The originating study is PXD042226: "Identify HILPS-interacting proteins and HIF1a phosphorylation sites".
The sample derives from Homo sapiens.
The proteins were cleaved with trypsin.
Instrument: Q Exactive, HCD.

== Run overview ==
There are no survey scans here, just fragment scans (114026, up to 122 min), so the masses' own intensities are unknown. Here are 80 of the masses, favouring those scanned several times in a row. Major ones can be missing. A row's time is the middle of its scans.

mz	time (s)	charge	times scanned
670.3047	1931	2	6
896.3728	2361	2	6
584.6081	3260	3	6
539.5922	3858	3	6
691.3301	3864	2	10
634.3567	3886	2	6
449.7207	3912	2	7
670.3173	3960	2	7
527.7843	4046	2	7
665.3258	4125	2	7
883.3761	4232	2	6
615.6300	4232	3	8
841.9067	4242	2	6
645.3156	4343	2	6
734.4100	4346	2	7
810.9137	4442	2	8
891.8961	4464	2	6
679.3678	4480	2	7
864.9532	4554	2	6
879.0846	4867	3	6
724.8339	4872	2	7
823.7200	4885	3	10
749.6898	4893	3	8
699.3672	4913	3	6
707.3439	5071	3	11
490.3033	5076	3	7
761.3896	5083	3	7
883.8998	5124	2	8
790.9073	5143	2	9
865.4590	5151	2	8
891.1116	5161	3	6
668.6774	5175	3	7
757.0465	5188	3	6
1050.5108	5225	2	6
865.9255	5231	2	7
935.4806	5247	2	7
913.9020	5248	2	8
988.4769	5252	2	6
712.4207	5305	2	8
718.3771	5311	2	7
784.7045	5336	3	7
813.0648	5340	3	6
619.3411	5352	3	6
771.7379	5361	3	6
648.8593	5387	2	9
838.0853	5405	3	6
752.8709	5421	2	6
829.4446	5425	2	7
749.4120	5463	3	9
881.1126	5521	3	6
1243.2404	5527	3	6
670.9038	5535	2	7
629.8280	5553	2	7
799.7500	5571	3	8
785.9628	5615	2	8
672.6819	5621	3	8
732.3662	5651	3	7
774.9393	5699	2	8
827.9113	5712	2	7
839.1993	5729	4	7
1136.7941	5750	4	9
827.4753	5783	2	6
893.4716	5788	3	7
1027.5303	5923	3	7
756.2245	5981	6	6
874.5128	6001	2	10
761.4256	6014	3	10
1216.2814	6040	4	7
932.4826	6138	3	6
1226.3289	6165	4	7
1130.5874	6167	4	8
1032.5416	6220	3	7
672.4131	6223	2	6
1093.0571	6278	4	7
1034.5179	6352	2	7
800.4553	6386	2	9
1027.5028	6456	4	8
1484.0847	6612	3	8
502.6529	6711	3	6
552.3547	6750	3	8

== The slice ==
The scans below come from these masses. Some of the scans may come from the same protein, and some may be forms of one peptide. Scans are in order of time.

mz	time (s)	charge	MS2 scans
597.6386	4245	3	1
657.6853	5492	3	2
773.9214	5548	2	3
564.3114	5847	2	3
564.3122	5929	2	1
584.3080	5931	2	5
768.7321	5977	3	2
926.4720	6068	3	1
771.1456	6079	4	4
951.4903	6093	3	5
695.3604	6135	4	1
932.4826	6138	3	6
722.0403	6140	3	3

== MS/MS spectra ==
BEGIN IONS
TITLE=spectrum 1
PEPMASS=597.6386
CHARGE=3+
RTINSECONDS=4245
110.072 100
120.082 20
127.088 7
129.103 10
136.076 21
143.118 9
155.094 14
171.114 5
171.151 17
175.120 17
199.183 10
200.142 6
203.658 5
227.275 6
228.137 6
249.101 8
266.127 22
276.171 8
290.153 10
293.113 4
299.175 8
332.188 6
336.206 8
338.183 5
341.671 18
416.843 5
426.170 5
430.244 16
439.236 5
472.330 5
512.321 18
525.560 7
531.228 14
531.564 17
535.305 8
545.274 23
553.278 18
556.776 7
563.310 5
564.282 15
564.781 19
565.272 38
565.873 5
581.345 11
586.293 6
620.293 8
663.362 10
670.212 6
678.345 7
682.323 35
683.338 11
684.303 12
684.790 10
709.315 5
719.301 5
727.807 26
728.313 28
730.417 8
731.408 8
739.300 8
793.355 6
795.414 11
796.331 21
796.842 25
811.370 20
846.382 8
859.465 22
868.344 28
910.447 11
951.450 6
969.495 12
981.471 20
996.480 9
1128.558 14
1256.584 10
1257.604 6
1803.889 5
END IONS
Putative peptide: HQVAVQFADLHDTPGR [0.99]
Source protein: Acetyl-CoA carboxylase 1 (ACACA, Q13085)
Explained peaks: 110.07 imm. H, 120.08 imm. F, 175.12 y1, 249.10 b2-NH3, 266.13 b2, 299.18 internal QVA, 332.19 b6++, 341.67 y6++, 430.24 y4, 535.31 b5, 545.27 y5, 564.78 y10++, 620.29 y11-NH3++, 663.36 b6, 678.35 y12++, 682.32 y6, 795.41 y7, 910.45 y8, 981.47 y9, 1128.56 y10

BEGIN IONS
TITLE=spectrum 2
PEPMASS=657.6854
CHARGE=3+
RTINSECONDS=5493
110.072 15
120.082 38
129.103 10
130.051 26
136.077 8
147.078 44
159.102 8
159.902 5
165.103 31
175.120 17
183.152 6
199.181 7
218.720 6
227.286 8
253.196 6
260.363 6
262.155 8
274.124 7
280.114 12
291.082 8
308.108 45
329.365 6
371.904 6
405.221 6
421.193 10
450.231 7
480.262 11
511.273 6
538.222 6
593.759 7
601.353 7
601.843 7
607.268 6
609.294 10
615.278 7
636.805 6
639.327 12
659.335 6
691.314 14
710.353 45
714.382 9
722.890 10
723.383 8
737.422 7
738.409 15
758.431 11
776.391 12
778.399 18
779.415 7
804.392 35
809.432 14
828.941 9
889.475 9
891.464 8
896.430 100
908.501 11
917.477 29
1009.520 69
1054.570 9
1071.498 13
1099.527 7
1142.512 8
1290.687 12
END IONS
Putative peptide: EREEFLIPIYHQVAVQ [0.75]
Source protein: Acetyl-CoA carboxylase 1 (ACACA, Q13085), if the peptide is right
Explained peaks: 110.07 imm. H, 120.08 imm. F, 130.05 y1-NH3, 136.08 imm. Y, 147.08 y1, 450.23 b7-H2O++, 511.27 internal PIYH, 639.33 internal PIYHQ, 691.31 b5, 714.38 b11++, 778.40 b12++, 804.39 b6, 917.48 b7, 1054.57 y9, 1290.69 b10

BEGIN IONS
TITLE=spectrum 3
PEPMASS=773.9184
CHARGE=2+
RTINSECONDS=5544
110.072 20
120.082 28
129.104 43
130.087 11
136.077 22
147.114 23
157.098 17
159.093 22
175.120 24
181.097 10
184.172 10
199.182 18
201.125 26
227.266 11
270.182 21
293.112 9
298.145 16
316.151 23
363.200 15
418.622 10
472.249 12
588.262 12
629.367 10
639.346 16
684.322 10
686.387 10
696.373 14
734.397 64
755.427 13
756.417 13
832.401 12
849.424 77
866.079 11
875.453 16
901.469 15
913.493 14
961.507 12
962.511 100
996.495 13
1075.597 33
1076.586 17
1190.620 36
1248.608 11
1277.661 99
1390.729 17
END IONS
Putative peptide: GVISDILDWK(+57.02)TSR [0.75]
Source protein: Acetyl-CoA carboxylase 1 (ACACA, Q13085), if the peptide is right
Explained peaks: 129.10 a2, 157.10 b2, 159.09 imm. W, 175.12 y1, 201.13 internal IS, 270.18 b3, 316.15 internal ISD, 363.20 y3, 472.25 b5, 734.40 y5, 832.40 y6-NH3, 849.42 y6, 962.51 y7, 1075.60 y8, 1190.62 y9, 1277.66 y10, 1390.73 y11

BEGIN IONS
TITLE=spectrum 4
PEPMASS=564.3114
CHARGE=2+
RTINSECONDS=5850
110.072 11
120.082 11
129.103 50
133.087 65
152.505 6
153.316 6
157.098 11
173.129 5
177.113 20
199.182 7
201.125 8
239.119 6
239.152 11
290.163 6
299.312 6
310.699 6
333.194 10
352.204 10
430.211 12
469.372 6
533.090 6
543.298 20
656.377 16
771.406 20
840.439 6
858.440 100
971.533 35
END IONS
Putative peptide: GVISDILD(-18.01)WK [0.90]
Source protein: Acetyl-CoA carboxylase 1 (ACACA, Q13085)
Explained peaks: 129.10 a2, 157.10 b2, 173.13 internal IS-CO, 201.13 internal IS, 333.19 y2, 430.21 y3, 543.30 y4, 656.38 y5, 771.41 y6, 840.44 y7-H2O, 858.44 y7, 971.53 y8

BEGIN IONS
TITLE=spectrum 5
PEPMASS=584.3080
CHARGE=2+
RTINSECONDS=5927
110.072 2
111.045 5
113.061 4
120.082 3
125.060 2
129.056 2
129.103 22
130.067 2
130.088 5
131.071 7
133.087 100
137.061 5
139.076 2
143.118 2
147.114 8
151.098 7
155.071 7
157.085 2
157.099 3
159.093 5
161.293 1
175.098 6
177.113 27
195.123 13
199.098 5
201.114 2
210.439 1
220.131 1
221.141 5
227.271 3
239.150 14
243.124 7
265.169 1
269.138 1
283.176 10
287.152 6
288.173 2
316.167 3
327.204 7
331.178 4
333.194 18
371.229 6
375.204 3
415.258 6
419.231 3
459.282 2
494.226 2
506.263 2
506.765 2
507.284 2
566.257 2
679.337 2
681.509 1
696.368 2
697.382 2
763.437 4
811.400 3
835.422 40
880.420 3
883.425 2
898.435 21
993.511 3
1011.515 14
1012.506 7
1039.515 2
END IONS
Relative to scan 4, this peptide measures about 39.99 Da heavier. Shared peaks include that scan's b2 and y2. Moved by the same mass: that scan's y5 to 696.37, y6 to 811.40, y7 to 898.44, y8 to 1011.52.
Putative peptide: GVISDILDWK and a sodium ion in place of a proton (+21.982 Da), position not fixed by the fragments [0.90]
Source protein: Acetyl-CoA carboxylase 1 (ACACA, Q13085)
Explained peaks: 129.10 a2, 130.09 y1-NH3, 147.11 y1, 157.10 b2, 159.09 imm. W, 316.17 y2-NH3, 333.19 y2, 506.26 y8++, 566.26 y4-NH3, 696.37 y5, 811.40 y6, 835.42 b8, 880.42 y7-H2O, 898.44 y7, 993.51 y8-H2O, 1011.52 y8

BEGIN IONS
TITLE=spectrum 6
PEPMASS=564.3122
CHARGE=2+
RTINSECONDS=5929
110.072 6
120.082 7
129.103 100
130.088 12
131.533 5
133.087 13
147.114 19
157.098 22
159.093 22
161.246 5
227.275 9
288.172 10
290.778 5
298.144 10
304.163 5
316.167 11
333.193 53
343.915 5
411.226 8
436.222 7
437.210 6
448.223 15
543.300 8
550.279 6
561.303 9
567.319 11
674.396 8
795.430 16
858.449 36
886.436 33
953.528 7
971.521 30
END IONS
Same precursor as scan 4. A modification may sit on another residue here, which would move the fragments between the two sites. Shared peaks include that scan's b2, y2, y7 and y8.
Putative peptide: GVISD(-18.01)ILDWK [0.70]; or GVIS(-18.01)DILDWK [0.20]
Source protein: Acetyl-CoA carboxylase 1 (ACACA, Q13085)
Explained peaks under the best match: 129.10 a2, 130.09 y1-NH3, 147.11 y1, 157.10 b2, 159.09 imm. W, 298.14 internal ISD(-18.01), 316.17 y2-NH3, 333.19 y2, 411.23 internal ISD(-18.01)I, 436.22 b5-H2O, 448.22 y3, 543.30 y4-H2O, 561.30 y4, 567.32 b6, 674.40 y5, 795.43 b8, 858.45 y7, 953.53 y8-H2O, 971.52 y8

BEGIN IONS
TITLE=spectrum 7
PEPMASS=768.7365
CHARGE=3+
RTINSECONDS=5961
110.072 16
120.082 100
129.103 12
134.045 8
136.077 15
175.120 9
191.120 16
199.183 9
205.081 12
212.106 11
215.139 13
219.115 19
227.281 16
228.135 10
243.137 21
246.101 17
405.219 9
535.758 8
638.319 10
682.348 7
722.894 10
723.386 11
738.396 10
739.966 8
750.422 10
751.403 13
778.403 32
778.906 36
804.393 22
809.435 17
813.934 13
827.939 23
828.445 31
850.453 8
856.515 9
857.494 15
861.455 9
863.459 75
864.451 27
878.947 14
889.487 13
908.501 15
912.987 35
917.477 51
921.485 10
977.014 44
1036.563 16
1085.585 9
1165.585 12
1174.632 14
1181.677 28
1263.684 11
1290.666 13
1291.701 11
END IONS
Putative peptide: EREEFLIPIYHQVAVQFAD [0.90]
Source protein: Acetyl-CoA carboxylase 1 (ACACA, Q13085)
Explained peaks: 110.07 imm. H, 120.08 imm. F, 134.05 y1, 136.08 imm. Y, 191.12 internal FA-CO, 205.08 y2, 219.12 internal FA, 228.14 internal QV, 738.40 internal PIYHQV, 778.40 b12++, 778.91 b12++ isotope, 804.39 b6, 827.94 b13++, 828.45 b13++ isotope, 863.46 b14++, 889.49 a7, 912.99 b15++, 917.48 b7, 977.01 b16++, 1290.67 b10

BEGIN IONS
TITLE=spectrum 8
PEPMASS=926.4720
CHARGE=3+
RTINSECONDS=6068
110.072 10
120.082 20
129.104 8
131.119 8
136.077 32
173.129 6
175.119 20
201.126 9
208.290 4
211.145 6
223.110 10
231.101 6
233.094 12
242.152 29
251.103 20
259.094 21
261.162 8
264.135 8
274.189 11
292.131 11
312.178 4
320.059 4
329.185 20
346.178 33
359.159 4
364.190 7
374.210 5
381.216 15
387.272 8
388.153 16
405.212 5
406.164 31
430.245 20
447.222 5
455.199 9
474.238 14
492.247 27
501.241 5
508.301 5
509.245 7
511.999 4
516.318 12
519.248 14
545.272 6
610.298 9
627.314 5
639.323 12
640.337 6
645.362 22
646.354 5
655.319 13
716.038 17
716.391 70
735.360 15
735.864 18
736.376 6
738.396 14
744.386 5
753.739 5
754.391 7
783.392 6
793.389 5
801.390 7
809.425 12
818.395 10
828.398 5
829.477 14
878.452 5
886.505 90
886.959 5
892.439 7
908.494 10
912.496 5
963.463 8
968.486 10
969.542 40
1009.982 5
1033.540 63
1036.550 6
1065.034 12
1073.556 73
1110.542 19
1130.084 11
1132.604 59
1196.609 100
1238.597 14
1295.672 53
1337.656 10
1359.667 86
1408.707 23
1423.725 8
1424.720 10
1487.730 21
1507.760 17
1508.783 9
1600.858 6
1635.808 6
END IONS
Against scan 1, the neutral mass is about 986.50 Da heavier. Recurring here: scan 1's y1, y4 and y5.
Putative peptide: EEFLIPIYHQVAVQFAD(-18.01)LHDTPGR [0.80]; or EEFLIPIYHQVAVQFADLHD(-18.01)TPGR [0.05]
Source protein: Acetyl-CoA carboxylase 1 (ACACA, Q13085)
Explained peaks under the best match: 110.07 imm. H, 120.08 imm. F, 136.08 imm. Y, 175.12 y1, 231.10 a2, 259.09 b2, 264.14 y5-H2O++, 374.21 internal PIY, 388.15 b3-H2O, 406.16 b3, 430.25 y4, 501.24 b4-H2O, 519.25 b4, 545.27 y5, 627.31 b10-NH3++, 738.40 internal PIYHQV, 754.39 y14++, 809.43 y15-H2O++, 878.45 y16-NH3++, 886.96 y16++, 892.44 y8, 963.46 y9, 968.49 y17++, 1065.03 y19-NH3++, 1073.56 y19++, 1110.54 y10, 1130.08 y20++, 1238.60 y11, 1337.66 y12, 1408.71 y13, 1423.73 b12-NH3, 1424.72 b12-NH3 isotope, 1507.76 y14, 1635.81 y15

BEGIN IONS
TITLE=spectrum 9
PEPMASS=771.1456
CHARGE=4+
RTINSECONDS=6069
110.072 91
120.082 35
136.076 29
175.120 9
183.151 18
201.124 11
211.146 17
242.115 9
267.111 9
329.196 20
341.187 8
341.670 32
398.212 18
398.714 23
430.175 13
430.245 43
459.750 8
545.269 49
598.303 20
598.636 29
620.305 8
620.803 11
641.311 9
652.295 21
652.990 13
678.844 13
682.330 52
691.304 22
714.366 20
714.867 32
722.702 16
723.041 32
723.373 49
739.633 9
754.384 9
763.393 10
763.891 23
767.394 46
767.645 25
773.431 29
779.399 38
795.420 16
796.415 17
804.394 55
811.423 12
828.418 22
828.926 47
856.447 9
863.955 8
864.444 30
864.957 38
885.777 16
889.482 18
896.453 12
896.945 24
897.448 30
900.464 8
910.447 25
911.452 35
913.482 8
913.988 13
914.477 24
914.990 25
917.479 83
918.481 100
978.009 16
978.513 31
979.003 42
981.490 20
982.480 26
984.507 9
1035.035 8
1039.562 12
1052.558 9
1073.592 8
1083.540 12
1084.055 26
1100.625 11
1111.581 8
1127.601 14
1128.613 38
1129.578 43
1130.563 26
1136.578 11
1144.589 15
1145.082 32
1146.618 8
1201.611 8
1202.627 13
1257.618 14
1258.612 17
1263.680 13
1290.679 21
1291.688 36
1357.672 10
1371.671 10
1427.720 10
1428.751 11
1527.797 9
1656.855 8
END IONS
Relative to scan 7, the neutral mass is about 777.37 Da heavier. Shared peaks include scan 7's b6, b7 and b10.
Putative peptide: EREEFLIPIYHQ(+0.98)VAVQFADLHDTPGR [0.80]; or EREEFLIPIYHQVAVQ(+0.98)FADLHDTPGR [0.10]
Source protein: Acetyl-CoA carboxylase 1 (ACACA, Q13085)
Explained peaks under the best match: 110.07 imm. H, 120.08 imm. F, 136.08 imm. Y, 175.12 y1, 329.20 y3, 341.67 y6++, 398.21 y7++, 430.18 internal YHQ(+0.98), 430.25 y4, 545.27 y5, 620.31 y11-NH3++, 620.80 y11-NH3++ isotope, 682.33 y6, 691.30 b5, 714.37 b11++, 714.87 b11++ isotope, 754.38 y14-H2O++, 763.39 y14++, 795.42 y7, 804.39 b6, 828.42 b13++, 863.96 b14++, 889.48 a7, 896.45 y16++, 900.46 b7-NH3, 910.45 y8, 913.48 b15++, 913.99 b15++ isotope, 917.48 b7, 918.48 b23+++, 981.49 y9, 1127.60 b9, 1130.56 y20-H2O++, 1290.68 b10, 1427.72 b11

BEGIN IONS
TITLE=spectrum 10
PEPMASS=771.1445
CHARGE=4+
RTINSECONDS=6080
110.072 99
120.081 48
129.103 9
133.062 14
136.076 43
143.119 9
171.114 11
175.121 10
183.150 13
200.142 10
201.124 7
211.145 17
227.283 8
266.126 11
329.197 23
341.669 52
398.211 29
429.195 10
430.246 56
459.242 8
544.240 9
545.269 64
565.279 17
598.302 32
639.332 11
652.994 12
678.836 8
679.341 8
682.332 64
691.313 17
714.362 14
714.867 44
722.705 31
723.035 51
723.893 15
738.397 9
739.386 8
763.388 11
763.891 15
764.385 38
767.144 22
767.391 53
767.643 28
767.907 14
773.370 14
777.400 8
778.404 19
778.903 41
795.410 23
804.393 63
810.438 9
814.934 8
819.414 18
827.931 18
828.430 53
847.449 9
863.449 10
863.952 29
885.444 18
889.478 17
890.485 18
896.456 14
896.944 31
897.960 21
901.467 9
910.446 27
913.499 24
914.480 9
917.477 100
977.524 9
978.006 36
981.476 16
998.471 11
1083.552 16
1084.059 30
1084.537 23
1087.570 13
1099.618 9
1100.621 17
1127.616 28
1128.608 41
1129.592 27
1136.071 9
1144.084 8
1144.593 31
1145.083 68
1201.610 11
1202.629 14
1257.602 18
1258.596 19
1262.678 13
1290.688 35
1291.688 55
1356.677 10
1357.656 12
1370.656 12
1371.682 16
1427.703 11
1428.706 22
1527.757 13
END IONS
Compared with scan 7, the neutral mass is about 777.36 Da heavier. Recurring here: scan 7's b6, b7, b10, b12++, b13++ and b14++.
Putative peptide: EREEFLIPIYHQVAVQ(+0.98)FADLHDTPGR [0.95]
Source protein: Acetyl-CoA carboxylase 1 (ACACA, Q13085)
Explained peaks: 110.07 imm. H, 120.08 imm. F, 136.08 imm. Y, 143.12 internal VA-CO, 171.11 internal VA, 175.12 y1, 183.15 internal IP-CO, 211.15 internal IP, 266.13 internal HQ, 329.20 y3, 341.67 y6++, 398.21 y7++, 429.20 internal YHQ, 430.25 y4, 459.24 b7++, 544.24 b4, 545.27 y5, 639.33 internal PIYHQ, 678.84 y12++, 679.34 y12++ isotope, 682.33 y6, 691.31 b5, 714.36 b11++, 738.40 internal PIYHQV, 763.89 y14++, 777.40 y7-H2O, 778.40 b12++, 795.41 y7, 804.39 b6, 819.41 b13-NH3++, 827.93 b13++, 863.45 b14++, 896.46 y16++, 910.45 y8, 917.48 b7, 977.52 b16++, 981.48 y9, 1099.62 a9, 1127.62 b9, 1144.08 b19++, 1257.60 y11, 1258.60 y11 isotope, 1290.69 b10, 1291.69 b10 isotope, 1356.68 y12, 1427.70 y13

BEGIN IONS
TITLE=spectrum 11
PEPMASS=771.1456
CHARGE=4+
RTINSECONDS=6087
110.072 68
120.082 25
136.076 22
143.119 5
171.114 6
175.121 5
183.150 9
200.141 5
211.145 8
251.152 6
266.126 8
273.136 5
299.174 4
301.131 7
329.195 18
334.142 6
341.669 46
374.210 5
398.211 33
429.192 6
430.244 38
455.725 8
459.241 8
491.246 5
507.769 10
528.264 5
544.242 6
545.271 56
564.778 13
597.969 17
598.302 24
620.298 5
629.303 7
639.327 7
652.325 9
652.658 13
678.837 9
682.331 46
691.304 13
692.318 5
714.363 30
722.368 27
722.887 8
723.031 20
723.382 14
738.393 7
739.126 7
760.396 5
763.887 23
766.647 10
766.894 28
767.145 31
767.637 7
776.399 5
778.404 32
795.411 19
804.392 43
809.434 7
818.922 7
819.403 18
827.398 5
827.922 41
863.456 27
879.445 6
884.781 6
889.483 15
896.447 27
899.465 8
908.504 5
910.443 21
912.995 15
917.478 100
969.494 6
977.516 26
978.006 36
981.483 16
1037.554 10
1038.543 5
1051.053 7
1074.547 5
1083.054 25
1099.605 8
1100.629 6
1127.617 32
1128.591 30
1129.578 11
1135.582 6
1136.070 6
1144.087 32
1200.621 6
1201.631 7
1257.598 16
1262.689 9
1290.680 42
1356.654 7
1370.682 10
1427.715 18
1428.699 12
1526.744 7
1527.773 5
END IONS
The same precursor as scan 10 and at about the same time. The peaks in common include scan 10's y7++, y8, y9, y11, y12, y12++, y14++ and y16++.
Putative peptide: EREEFLIPIYHQVAVQ(+0.98)FADLHDTPGR [0.99]
Source protein: Acetyl-CoA carboxylase 1 (ACACA, Q13085)
Explained peaks: 110.07 imm. H, 120.08 imm. F, 136.08 imm. Y, 143.12 internal VA-CO, 171.11 internal VA, 175.12 y1, 183.15 internal IP-CO, 211.15 internal IP, 251.15 internal LH, 266.13 internal HQ, 273.14 y5++, 299.17 internal QVA, 301.13 internal YH, 329.20 y3, 334.14 internal FAD, 341.67 y6++, 374.21 internal PIY, 398.21 y7++, 429.19 internal YHQ, 430.24 y4, 455.73 y8++, 459.24 b7++, 491.25 y9++, 507.77 b8++, 544.24 b4, 545.27 y5, 564.78 y10++, 597.97 y16+++, 598.30 y16+++ isotope, 620.30 y11-H2O++, 629.30 y11++, 639.33 internal PIYHQ, 652.33 y17+++, 652.66 y17+++ isotope, 678.84 y12++, 682.33 y6, 691.30 b5, 714.36 b11++, 722.37 y19+++, 738.39 internal PIYHQV, 763.89 y14++, 766.65 parent-H2O++++, 766.89 parent-NH3++++, 767.15 parent-NH3++++ isotope, 776.40 a6, 778.40 b12++, 795.41 y7, 804.39 b6, 818.92 b13-H2O++, 819.40 y15-NH3++, 863.46 b14++, 884.78 b22+++, 889.48 a7, 896.45 y16++, 899.47 b7-H2O, 910.44 y8, 913.00 b15++, 917.48 b7, 977.52 b16++, 981.48 y9, 1051.05 b17++, 1074.55 y19-NH3++, 1083.05 y19++, 1127.62 b9, 1135.58 b19-NH3++, 1144.09 b19++, 1200.62 b20++, 1257.60 y11, 1262.69 a10, 1290.68 b10, 1356.65 y12, 1526.74 y14

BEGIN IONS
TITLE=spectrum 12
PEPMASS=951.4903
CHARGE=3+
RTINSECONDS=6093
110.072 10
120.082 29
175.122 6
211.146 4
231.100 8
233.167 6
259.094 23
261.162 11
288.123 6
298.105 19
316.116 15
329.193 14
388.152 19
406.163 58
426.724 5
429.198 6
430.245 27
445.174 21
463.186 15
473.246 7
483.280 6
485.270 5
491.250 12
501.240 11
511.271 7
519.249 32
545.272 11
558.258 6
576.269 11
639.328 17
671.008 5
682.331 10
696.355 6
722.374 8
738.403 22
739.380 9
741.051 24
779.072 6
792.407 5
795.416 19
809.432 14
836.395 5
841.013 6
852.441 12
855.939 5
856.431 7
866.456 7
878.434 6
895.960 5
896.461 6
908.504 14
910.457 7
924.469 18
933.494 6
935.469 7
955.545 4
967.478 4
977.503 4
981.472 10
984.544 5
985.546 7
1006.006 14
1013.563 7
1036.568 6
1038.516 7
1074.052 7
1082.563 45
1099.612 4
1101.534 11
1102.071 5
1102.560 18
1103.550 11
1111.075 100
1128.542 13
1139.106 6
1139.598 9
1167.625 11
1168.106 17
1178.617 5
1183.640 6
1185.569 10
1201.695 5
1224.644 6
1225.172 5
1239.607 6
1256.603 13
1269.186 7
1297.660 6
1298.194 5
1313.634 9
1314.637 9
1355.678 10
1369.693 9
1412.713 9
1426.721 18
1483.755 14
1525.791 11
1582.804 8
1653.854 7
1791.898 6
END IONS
Putative peptide: EE(+57.02)FLIPIYHQVAVQFADLHDTPGR [0.25]; or (+57.02)-EEFLIPIYHQVAVQFADLHDTPGR [0.20]; or E(+57.02)EFLIPIYHQVAVQFADLHDTPGR [0.20]; or EEFLIPIYH(+57.02)QVAVQFADLHDTPGR [0.05]
Source protein: Acetyl-CoA carboxylase 1 (ACACA, Q13085), if the peptide is right
Explained peaks under the best match: 110.07 imm. H, 120.08 imm. F, 175.12 y1, 288.12 a2, 298.11 b2-H2O, 316.12 b2, 329.19 y3, 430.25 y4, 445.17 b3-H2O, 463.19 b3, 491.25 y9++, 511.27 internal PIYH, 545.27 y5, 558.26 b4-H2O, 576.27 b4, 639.33 internal PIYHQ, 682.33 y6, 738.40 internal PIYHQV, 795.42 y7, 895.96 y16++, 896.46 y16++ isotope, 910.46 y8, 977.50 y17++, 981.47 y9, 1074.05 y19-NH3++, 1082.56 y19++, 1128.54 y10, 1139.11 y20++, 1239.61 y11-NH3, 1256.60 y11, 1269.19 y22++, 1355.68 y12, 1426.72 b11, 1525.79 y14, 1653.85 y15

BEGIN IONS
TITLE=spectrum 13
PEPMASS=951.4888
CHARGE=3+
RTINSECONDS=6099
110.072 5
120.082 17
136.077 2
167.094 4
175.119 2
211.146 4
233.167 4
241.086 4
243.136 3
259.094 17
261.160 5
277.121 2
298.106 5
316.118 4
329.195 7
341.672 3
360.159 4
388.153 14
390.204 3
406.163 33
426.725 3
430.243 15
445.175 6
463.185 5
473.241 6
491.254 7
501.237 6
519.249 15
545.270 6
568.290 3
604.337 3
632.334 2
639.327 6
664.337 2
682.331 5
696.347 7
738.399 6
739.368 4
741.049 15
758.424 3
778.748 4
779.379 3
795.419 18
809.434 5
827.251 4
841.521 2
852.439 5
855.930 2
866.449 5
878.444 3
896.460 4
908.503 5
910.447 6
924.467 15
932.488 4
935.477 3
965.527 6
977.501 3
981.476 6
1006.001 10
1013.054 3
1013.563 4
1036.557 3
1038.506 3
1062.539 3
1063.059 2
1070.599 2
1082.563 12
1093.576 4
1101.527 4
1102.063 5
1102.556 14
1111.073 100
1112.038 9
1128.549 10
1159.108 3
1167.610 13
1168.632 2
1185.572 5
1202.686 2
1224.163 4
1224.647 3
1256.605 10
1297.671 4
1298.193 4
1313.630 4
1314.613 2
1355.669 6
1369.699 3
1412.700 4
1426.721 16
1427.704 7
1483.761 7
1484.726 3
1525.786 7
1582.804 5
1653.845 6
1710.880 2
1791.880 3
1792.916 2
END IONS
Against scan 1, the neutral mass is about 1061.55 Da heavier. The peaks in common include scan 1's y4, y5, y6, y6++, y7, y8, y9 and y10.
Putative peptide: EEFLIPIYH(+57.02)QVAVQFADLHDTPGR [0.70]
Source protein: Acetyl-CoA carboxylase 1 (ACACA, Q13085), if the peptide is right
Explained peaks: 110.07 imm. H, 120.08 imm. F, 136.08 imm. Y, 175.12 y1, 211.15 internal IP, 233.17 internal FL-CO, 241.09 b2-H2O, 259.09 b2, 261.16 internal FL, 277.12 internal EF, 329.20 y3, 341.67 y6++, 388.15 b3-H2O, 390.20 internal EFL, 406.16 b3, 430.24 y4, 491.25 a4, 501.24 b4-H2O, 519.25 b4, 545.27 y5, 568.29 internal PIYH(+57.02), 604.34 a5, 632.33 b5, 664.34 b10++, 682.33 y6, 696.35 internal PIYH(+57.02)Q, 795.42 y7, 910.45 y8, 924.47 y16++, 981.48 y9, 1006.00 y17++, 1062.54 y18++, 1102.06 y19-H2O++, 1102.56 y19-NH3++, 1111.07 y19++, 1128.55 y10, 1159.11 y20-NH3++, 1167.61 y20++, 1224.16 y21++, 1256.61 y11, 1297.67 y22++, 1355.67 y12, 1426.72 parent++, 1525.79 y14, 1653.85 y15

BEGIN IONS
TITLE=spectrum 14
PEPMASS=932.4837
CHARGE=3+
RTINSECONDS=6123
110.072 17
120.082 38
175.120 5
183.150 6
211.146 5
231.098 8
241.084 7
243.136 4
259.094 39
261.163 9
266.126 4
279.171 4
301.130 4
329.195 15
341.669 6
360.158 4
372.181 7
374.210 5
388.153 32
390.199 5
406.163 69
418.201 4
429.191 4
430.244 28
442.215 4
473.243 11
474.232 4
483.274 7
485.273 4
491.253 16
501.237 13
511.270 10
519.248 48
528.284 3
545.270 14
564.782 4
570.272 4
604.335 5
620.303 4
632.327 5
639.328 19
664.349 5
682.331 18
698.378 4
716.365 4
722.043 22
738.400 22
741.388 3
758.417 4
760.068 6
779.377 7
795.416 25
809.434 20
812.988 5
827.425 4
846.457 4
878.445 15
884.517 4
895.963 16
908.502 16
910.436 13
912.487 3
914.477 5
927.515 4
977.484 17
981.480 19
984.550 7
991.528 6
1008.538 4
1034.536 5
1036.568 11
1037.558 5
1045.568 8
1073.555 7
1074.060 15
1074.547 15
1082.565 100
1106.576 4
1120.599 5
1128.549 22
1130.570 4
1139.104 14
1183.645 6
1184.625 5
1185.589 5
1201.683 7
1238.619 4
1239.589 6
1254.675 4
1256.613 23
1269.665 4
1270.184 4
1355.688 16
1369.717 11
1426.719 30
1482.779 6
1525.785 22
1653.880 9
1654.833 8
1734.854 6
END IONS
Against scan 1, this peptide measures about 1004.54 Da heavier. Recurring here: that scan's y5, y6, y6++, y7, y8, y9, y10 and y10++.
Putative peptide: EEFLIPIYHQVAVQFADLHDTPGR [0.99]
Source protein: Acetyl-CoA carboxylase 1 (ACACA, Q13085)
Explained peaks: 110.07 imm. H, 120.08 imm. F, 175.12 y1, 183.15 internal IP-CO, 211.15 internal IP, 231.10 a2, 241.08 b2-H2O, 259.09 b2, 261.16 internal FL, 266.13 internal HQ, 301.13 internal YH, 329.20 y3, 341.67 y6++, 374.21 internal PIY, 388.15 b3-H2O, 406.16 b3, 429.19 internal YHQ, 430.24 y4, 491.25 a4, 501.24 b4-H2O, 511.27 internal PIYH, 519.25 b4, 545.27 y5, 564.78 y10++, 604.34 a5, 632.33 b5, 639.33 internal PIYHQ, 682.33 y6, 738.40 internal PIYHQV, 795.42 y7, 827.43 y15++, 846.46 y22+++, 895.96 y16++, 910.44 y8, 977.48 y17++, 981.48 y9, 1073.56 y19-H2O++, 1074.06 y19-H2O++ isotope, 1082.57 y19++, 1128.55 y10, 1139.10 y20++, 1239.59 y11-NH3, 1256.61 y11, 1355.69 y12, 1369.72 b11, 1426.72 y13, 1525.79 y14

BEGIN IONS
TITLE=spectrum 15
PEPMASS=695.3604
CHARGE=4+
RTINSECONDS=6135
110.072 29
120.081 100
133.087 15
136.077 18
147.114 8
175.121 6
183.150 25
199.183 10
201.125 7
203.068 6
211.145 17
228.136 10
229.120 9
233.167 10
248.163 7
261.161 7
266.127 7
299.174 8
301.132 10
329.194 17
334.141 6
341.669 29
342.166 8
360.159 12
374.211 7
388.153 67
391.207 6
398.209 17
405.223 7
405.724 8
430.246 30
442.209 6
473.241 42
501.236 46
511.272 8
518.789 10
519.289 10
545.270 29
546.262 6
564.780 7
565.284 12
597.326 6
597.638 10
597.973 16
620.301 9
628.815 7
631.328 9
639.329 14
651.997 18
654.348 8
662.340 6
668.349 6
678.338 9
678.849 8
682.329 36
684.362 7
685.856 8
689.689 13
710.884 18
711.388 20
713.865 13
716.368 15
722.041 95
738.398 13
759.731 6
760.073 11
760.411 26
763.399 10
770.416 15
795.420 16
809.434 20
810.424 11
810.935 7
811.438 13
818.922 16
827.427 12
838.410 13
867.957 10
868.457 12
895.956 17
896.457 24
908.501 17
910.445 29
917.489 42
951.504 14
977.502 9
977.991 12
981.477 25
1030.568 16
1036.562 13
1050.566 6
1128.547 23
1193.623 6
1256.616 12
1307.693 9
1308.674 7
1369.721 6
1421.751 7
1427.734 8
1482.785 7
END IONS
Putative peptide: no confident match

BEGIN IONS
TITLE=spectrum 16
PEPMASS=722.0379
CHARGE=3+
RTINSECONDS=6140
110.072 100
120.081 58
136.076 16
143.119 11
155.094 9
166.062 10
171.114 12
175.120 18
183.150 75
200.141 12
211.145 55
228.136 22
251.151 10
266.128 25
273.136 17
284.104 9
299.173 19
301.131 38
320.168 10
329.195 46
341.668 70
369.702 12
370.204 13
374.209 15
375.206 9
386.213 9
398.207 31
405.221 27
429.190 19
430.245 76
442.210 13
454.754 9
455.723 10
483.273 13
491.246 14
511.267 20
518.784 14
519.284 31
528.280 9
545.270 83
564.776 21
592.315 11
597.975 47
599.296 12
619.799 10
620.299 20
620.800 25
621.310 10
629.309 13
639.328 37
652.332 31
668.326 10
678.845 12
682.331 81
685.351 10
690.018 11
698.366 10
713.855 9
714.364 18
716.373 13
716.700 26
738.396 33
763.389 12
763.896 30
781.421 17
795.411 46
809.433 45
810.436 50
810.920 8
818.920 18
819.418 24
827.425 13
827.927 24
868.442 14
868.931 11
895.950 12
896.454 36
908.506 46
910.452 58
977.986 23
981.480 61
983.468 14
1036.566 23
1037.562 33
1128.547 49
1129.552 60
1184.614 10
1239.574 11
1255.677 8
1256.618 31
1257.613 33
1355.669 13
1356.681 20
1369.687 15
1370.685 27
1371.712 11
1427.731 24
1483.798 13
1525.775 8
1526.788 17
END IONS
Relative to scan 1, this peptide measures about 373.20 Da heavier. Recurring here: that scan's y5, y6, y6++, y7, y8, y9, y10 and y10++. Moved by the same mass, divided by the ion's charge: that scan's b2 to 639.33 (b5 here), b5 to 908.51 (b8 here), b6 to 1036.57 (b9 here), b6++ to 518.78 (b9++ here).
Putative peptide: PIYHQVAVQFADLHDTPGR [0.99]
Source protein: Acetyl-CoA carboxylase 1 (ACACA, Q13085)
Explained peaks: 110.07 imm. H, 120.08 imm. F, 136.08 imm. Y, 143.12 internal VA-CO, 171.11 internal VA, 175.12 y1, 183.15 a2, 200.14 internal QV-CO, 211.15 b2, 228.14 internal QV, 251.15 internal LH, 266.13 internal HQ, 273.14 y5++, 299.17 internal QVA, 301.13 internal YH, 320.17 b5++, 329.20 y3, 341.67 y6++, 369.70 b6++, 374.21 b3, 375.21 internal VQF, 398.21 y7++, 405.22 b7++, 429.19 internal YHQ, 430.25 y4, 454.75 b8++, 455.72 y8++, 483.27 a4, 491.25 y9++, 511.27 b4, 518.78 b9++, 545.27 y5, 564.78 y10++, 592.32 b10++, 619.80 y11-H2O++, 620.30 y11-NH3++, 620.80 y11-NH3++ isotope, 621.31 b5-H2O, 639.33 b5, 682.33 y6, 685.35 b12++, 713.86 y13++, 716.37 parent-NH3+++, 738.40 b6, 763.39 y14++, 795.41 y7, 809.43 b7, 810.44 b14++, 818.92 y15-NH3++, 819.42 y15-NH3++ isotope, 827.43 y15++, 827.93 y15++ isotope, 895.95 y16++, 908.51 b8, 910.45 y8, 981.48 y9, 1036.57 b9, 1128.55 y10, 1129.55 y10 isotope, 1239.57 y11-NH3, 1256.62 y11, 1257.61 y11 isotope, 1355.67 y12, 1356.68 y12 isotope, 1369.69 b12, 1525.78 y14

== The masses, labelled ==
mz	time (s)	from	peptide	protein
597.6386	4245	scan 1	HQVAVQFADLHDTPGR	ACACA
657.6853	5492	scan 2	EREEFLIPIYHQVAVQ (uncertain)	ACACA, if the peptide is right
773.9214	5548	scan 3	GVISDILDWK(+57.02)TSR (uncertain)	ACACA, if the peptide is right
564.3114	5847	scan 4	GVISDILD(-18.01)WK	ACACA
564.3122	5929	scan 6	GVISD(-18.01)ILDWK (site uncertain)	ACACA
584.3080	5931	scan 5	GVISDILDWK with a sodium ion in place of a proton (+21.982 Da); the site is not settled	ACACA
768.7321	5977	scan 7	EREEFLIPIYHQVAVQFAD	ACACA
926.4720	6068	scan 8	EEFLIPIYHQVAVQFAD(-18.01)LHDTPGR (site uncertain)	ACACA
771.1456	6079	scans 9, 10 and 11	EREEFLIPIYHQVAVQ(+0.98)FADLHDTPGR	ACACA
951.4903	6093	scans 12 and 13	EEFLIPIYH(+57.02)QVAVQFADLHDTPGR (uncertain)	ACACA, if the peptide is right
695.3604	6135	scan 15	unlabelled	-
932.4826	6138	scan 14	EEFLIPIYHQVAVQFADLHDTPGR	ACACA
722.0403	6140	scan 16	PIYHQVAVQFADLHDTPGR	ACACA

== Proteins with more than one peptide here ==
- Scans 1, 4, 5, 6, 7, 8, 9, 10, 11, 14 and 16: 6 peptides of Acetyl-CoA carboxylase 1 (ACACA, Q13085). These scans cover residues 2170-2195 and 2200-2209 of its 2346 residues. Scans 2, 3, 12 and 13 may belong here too.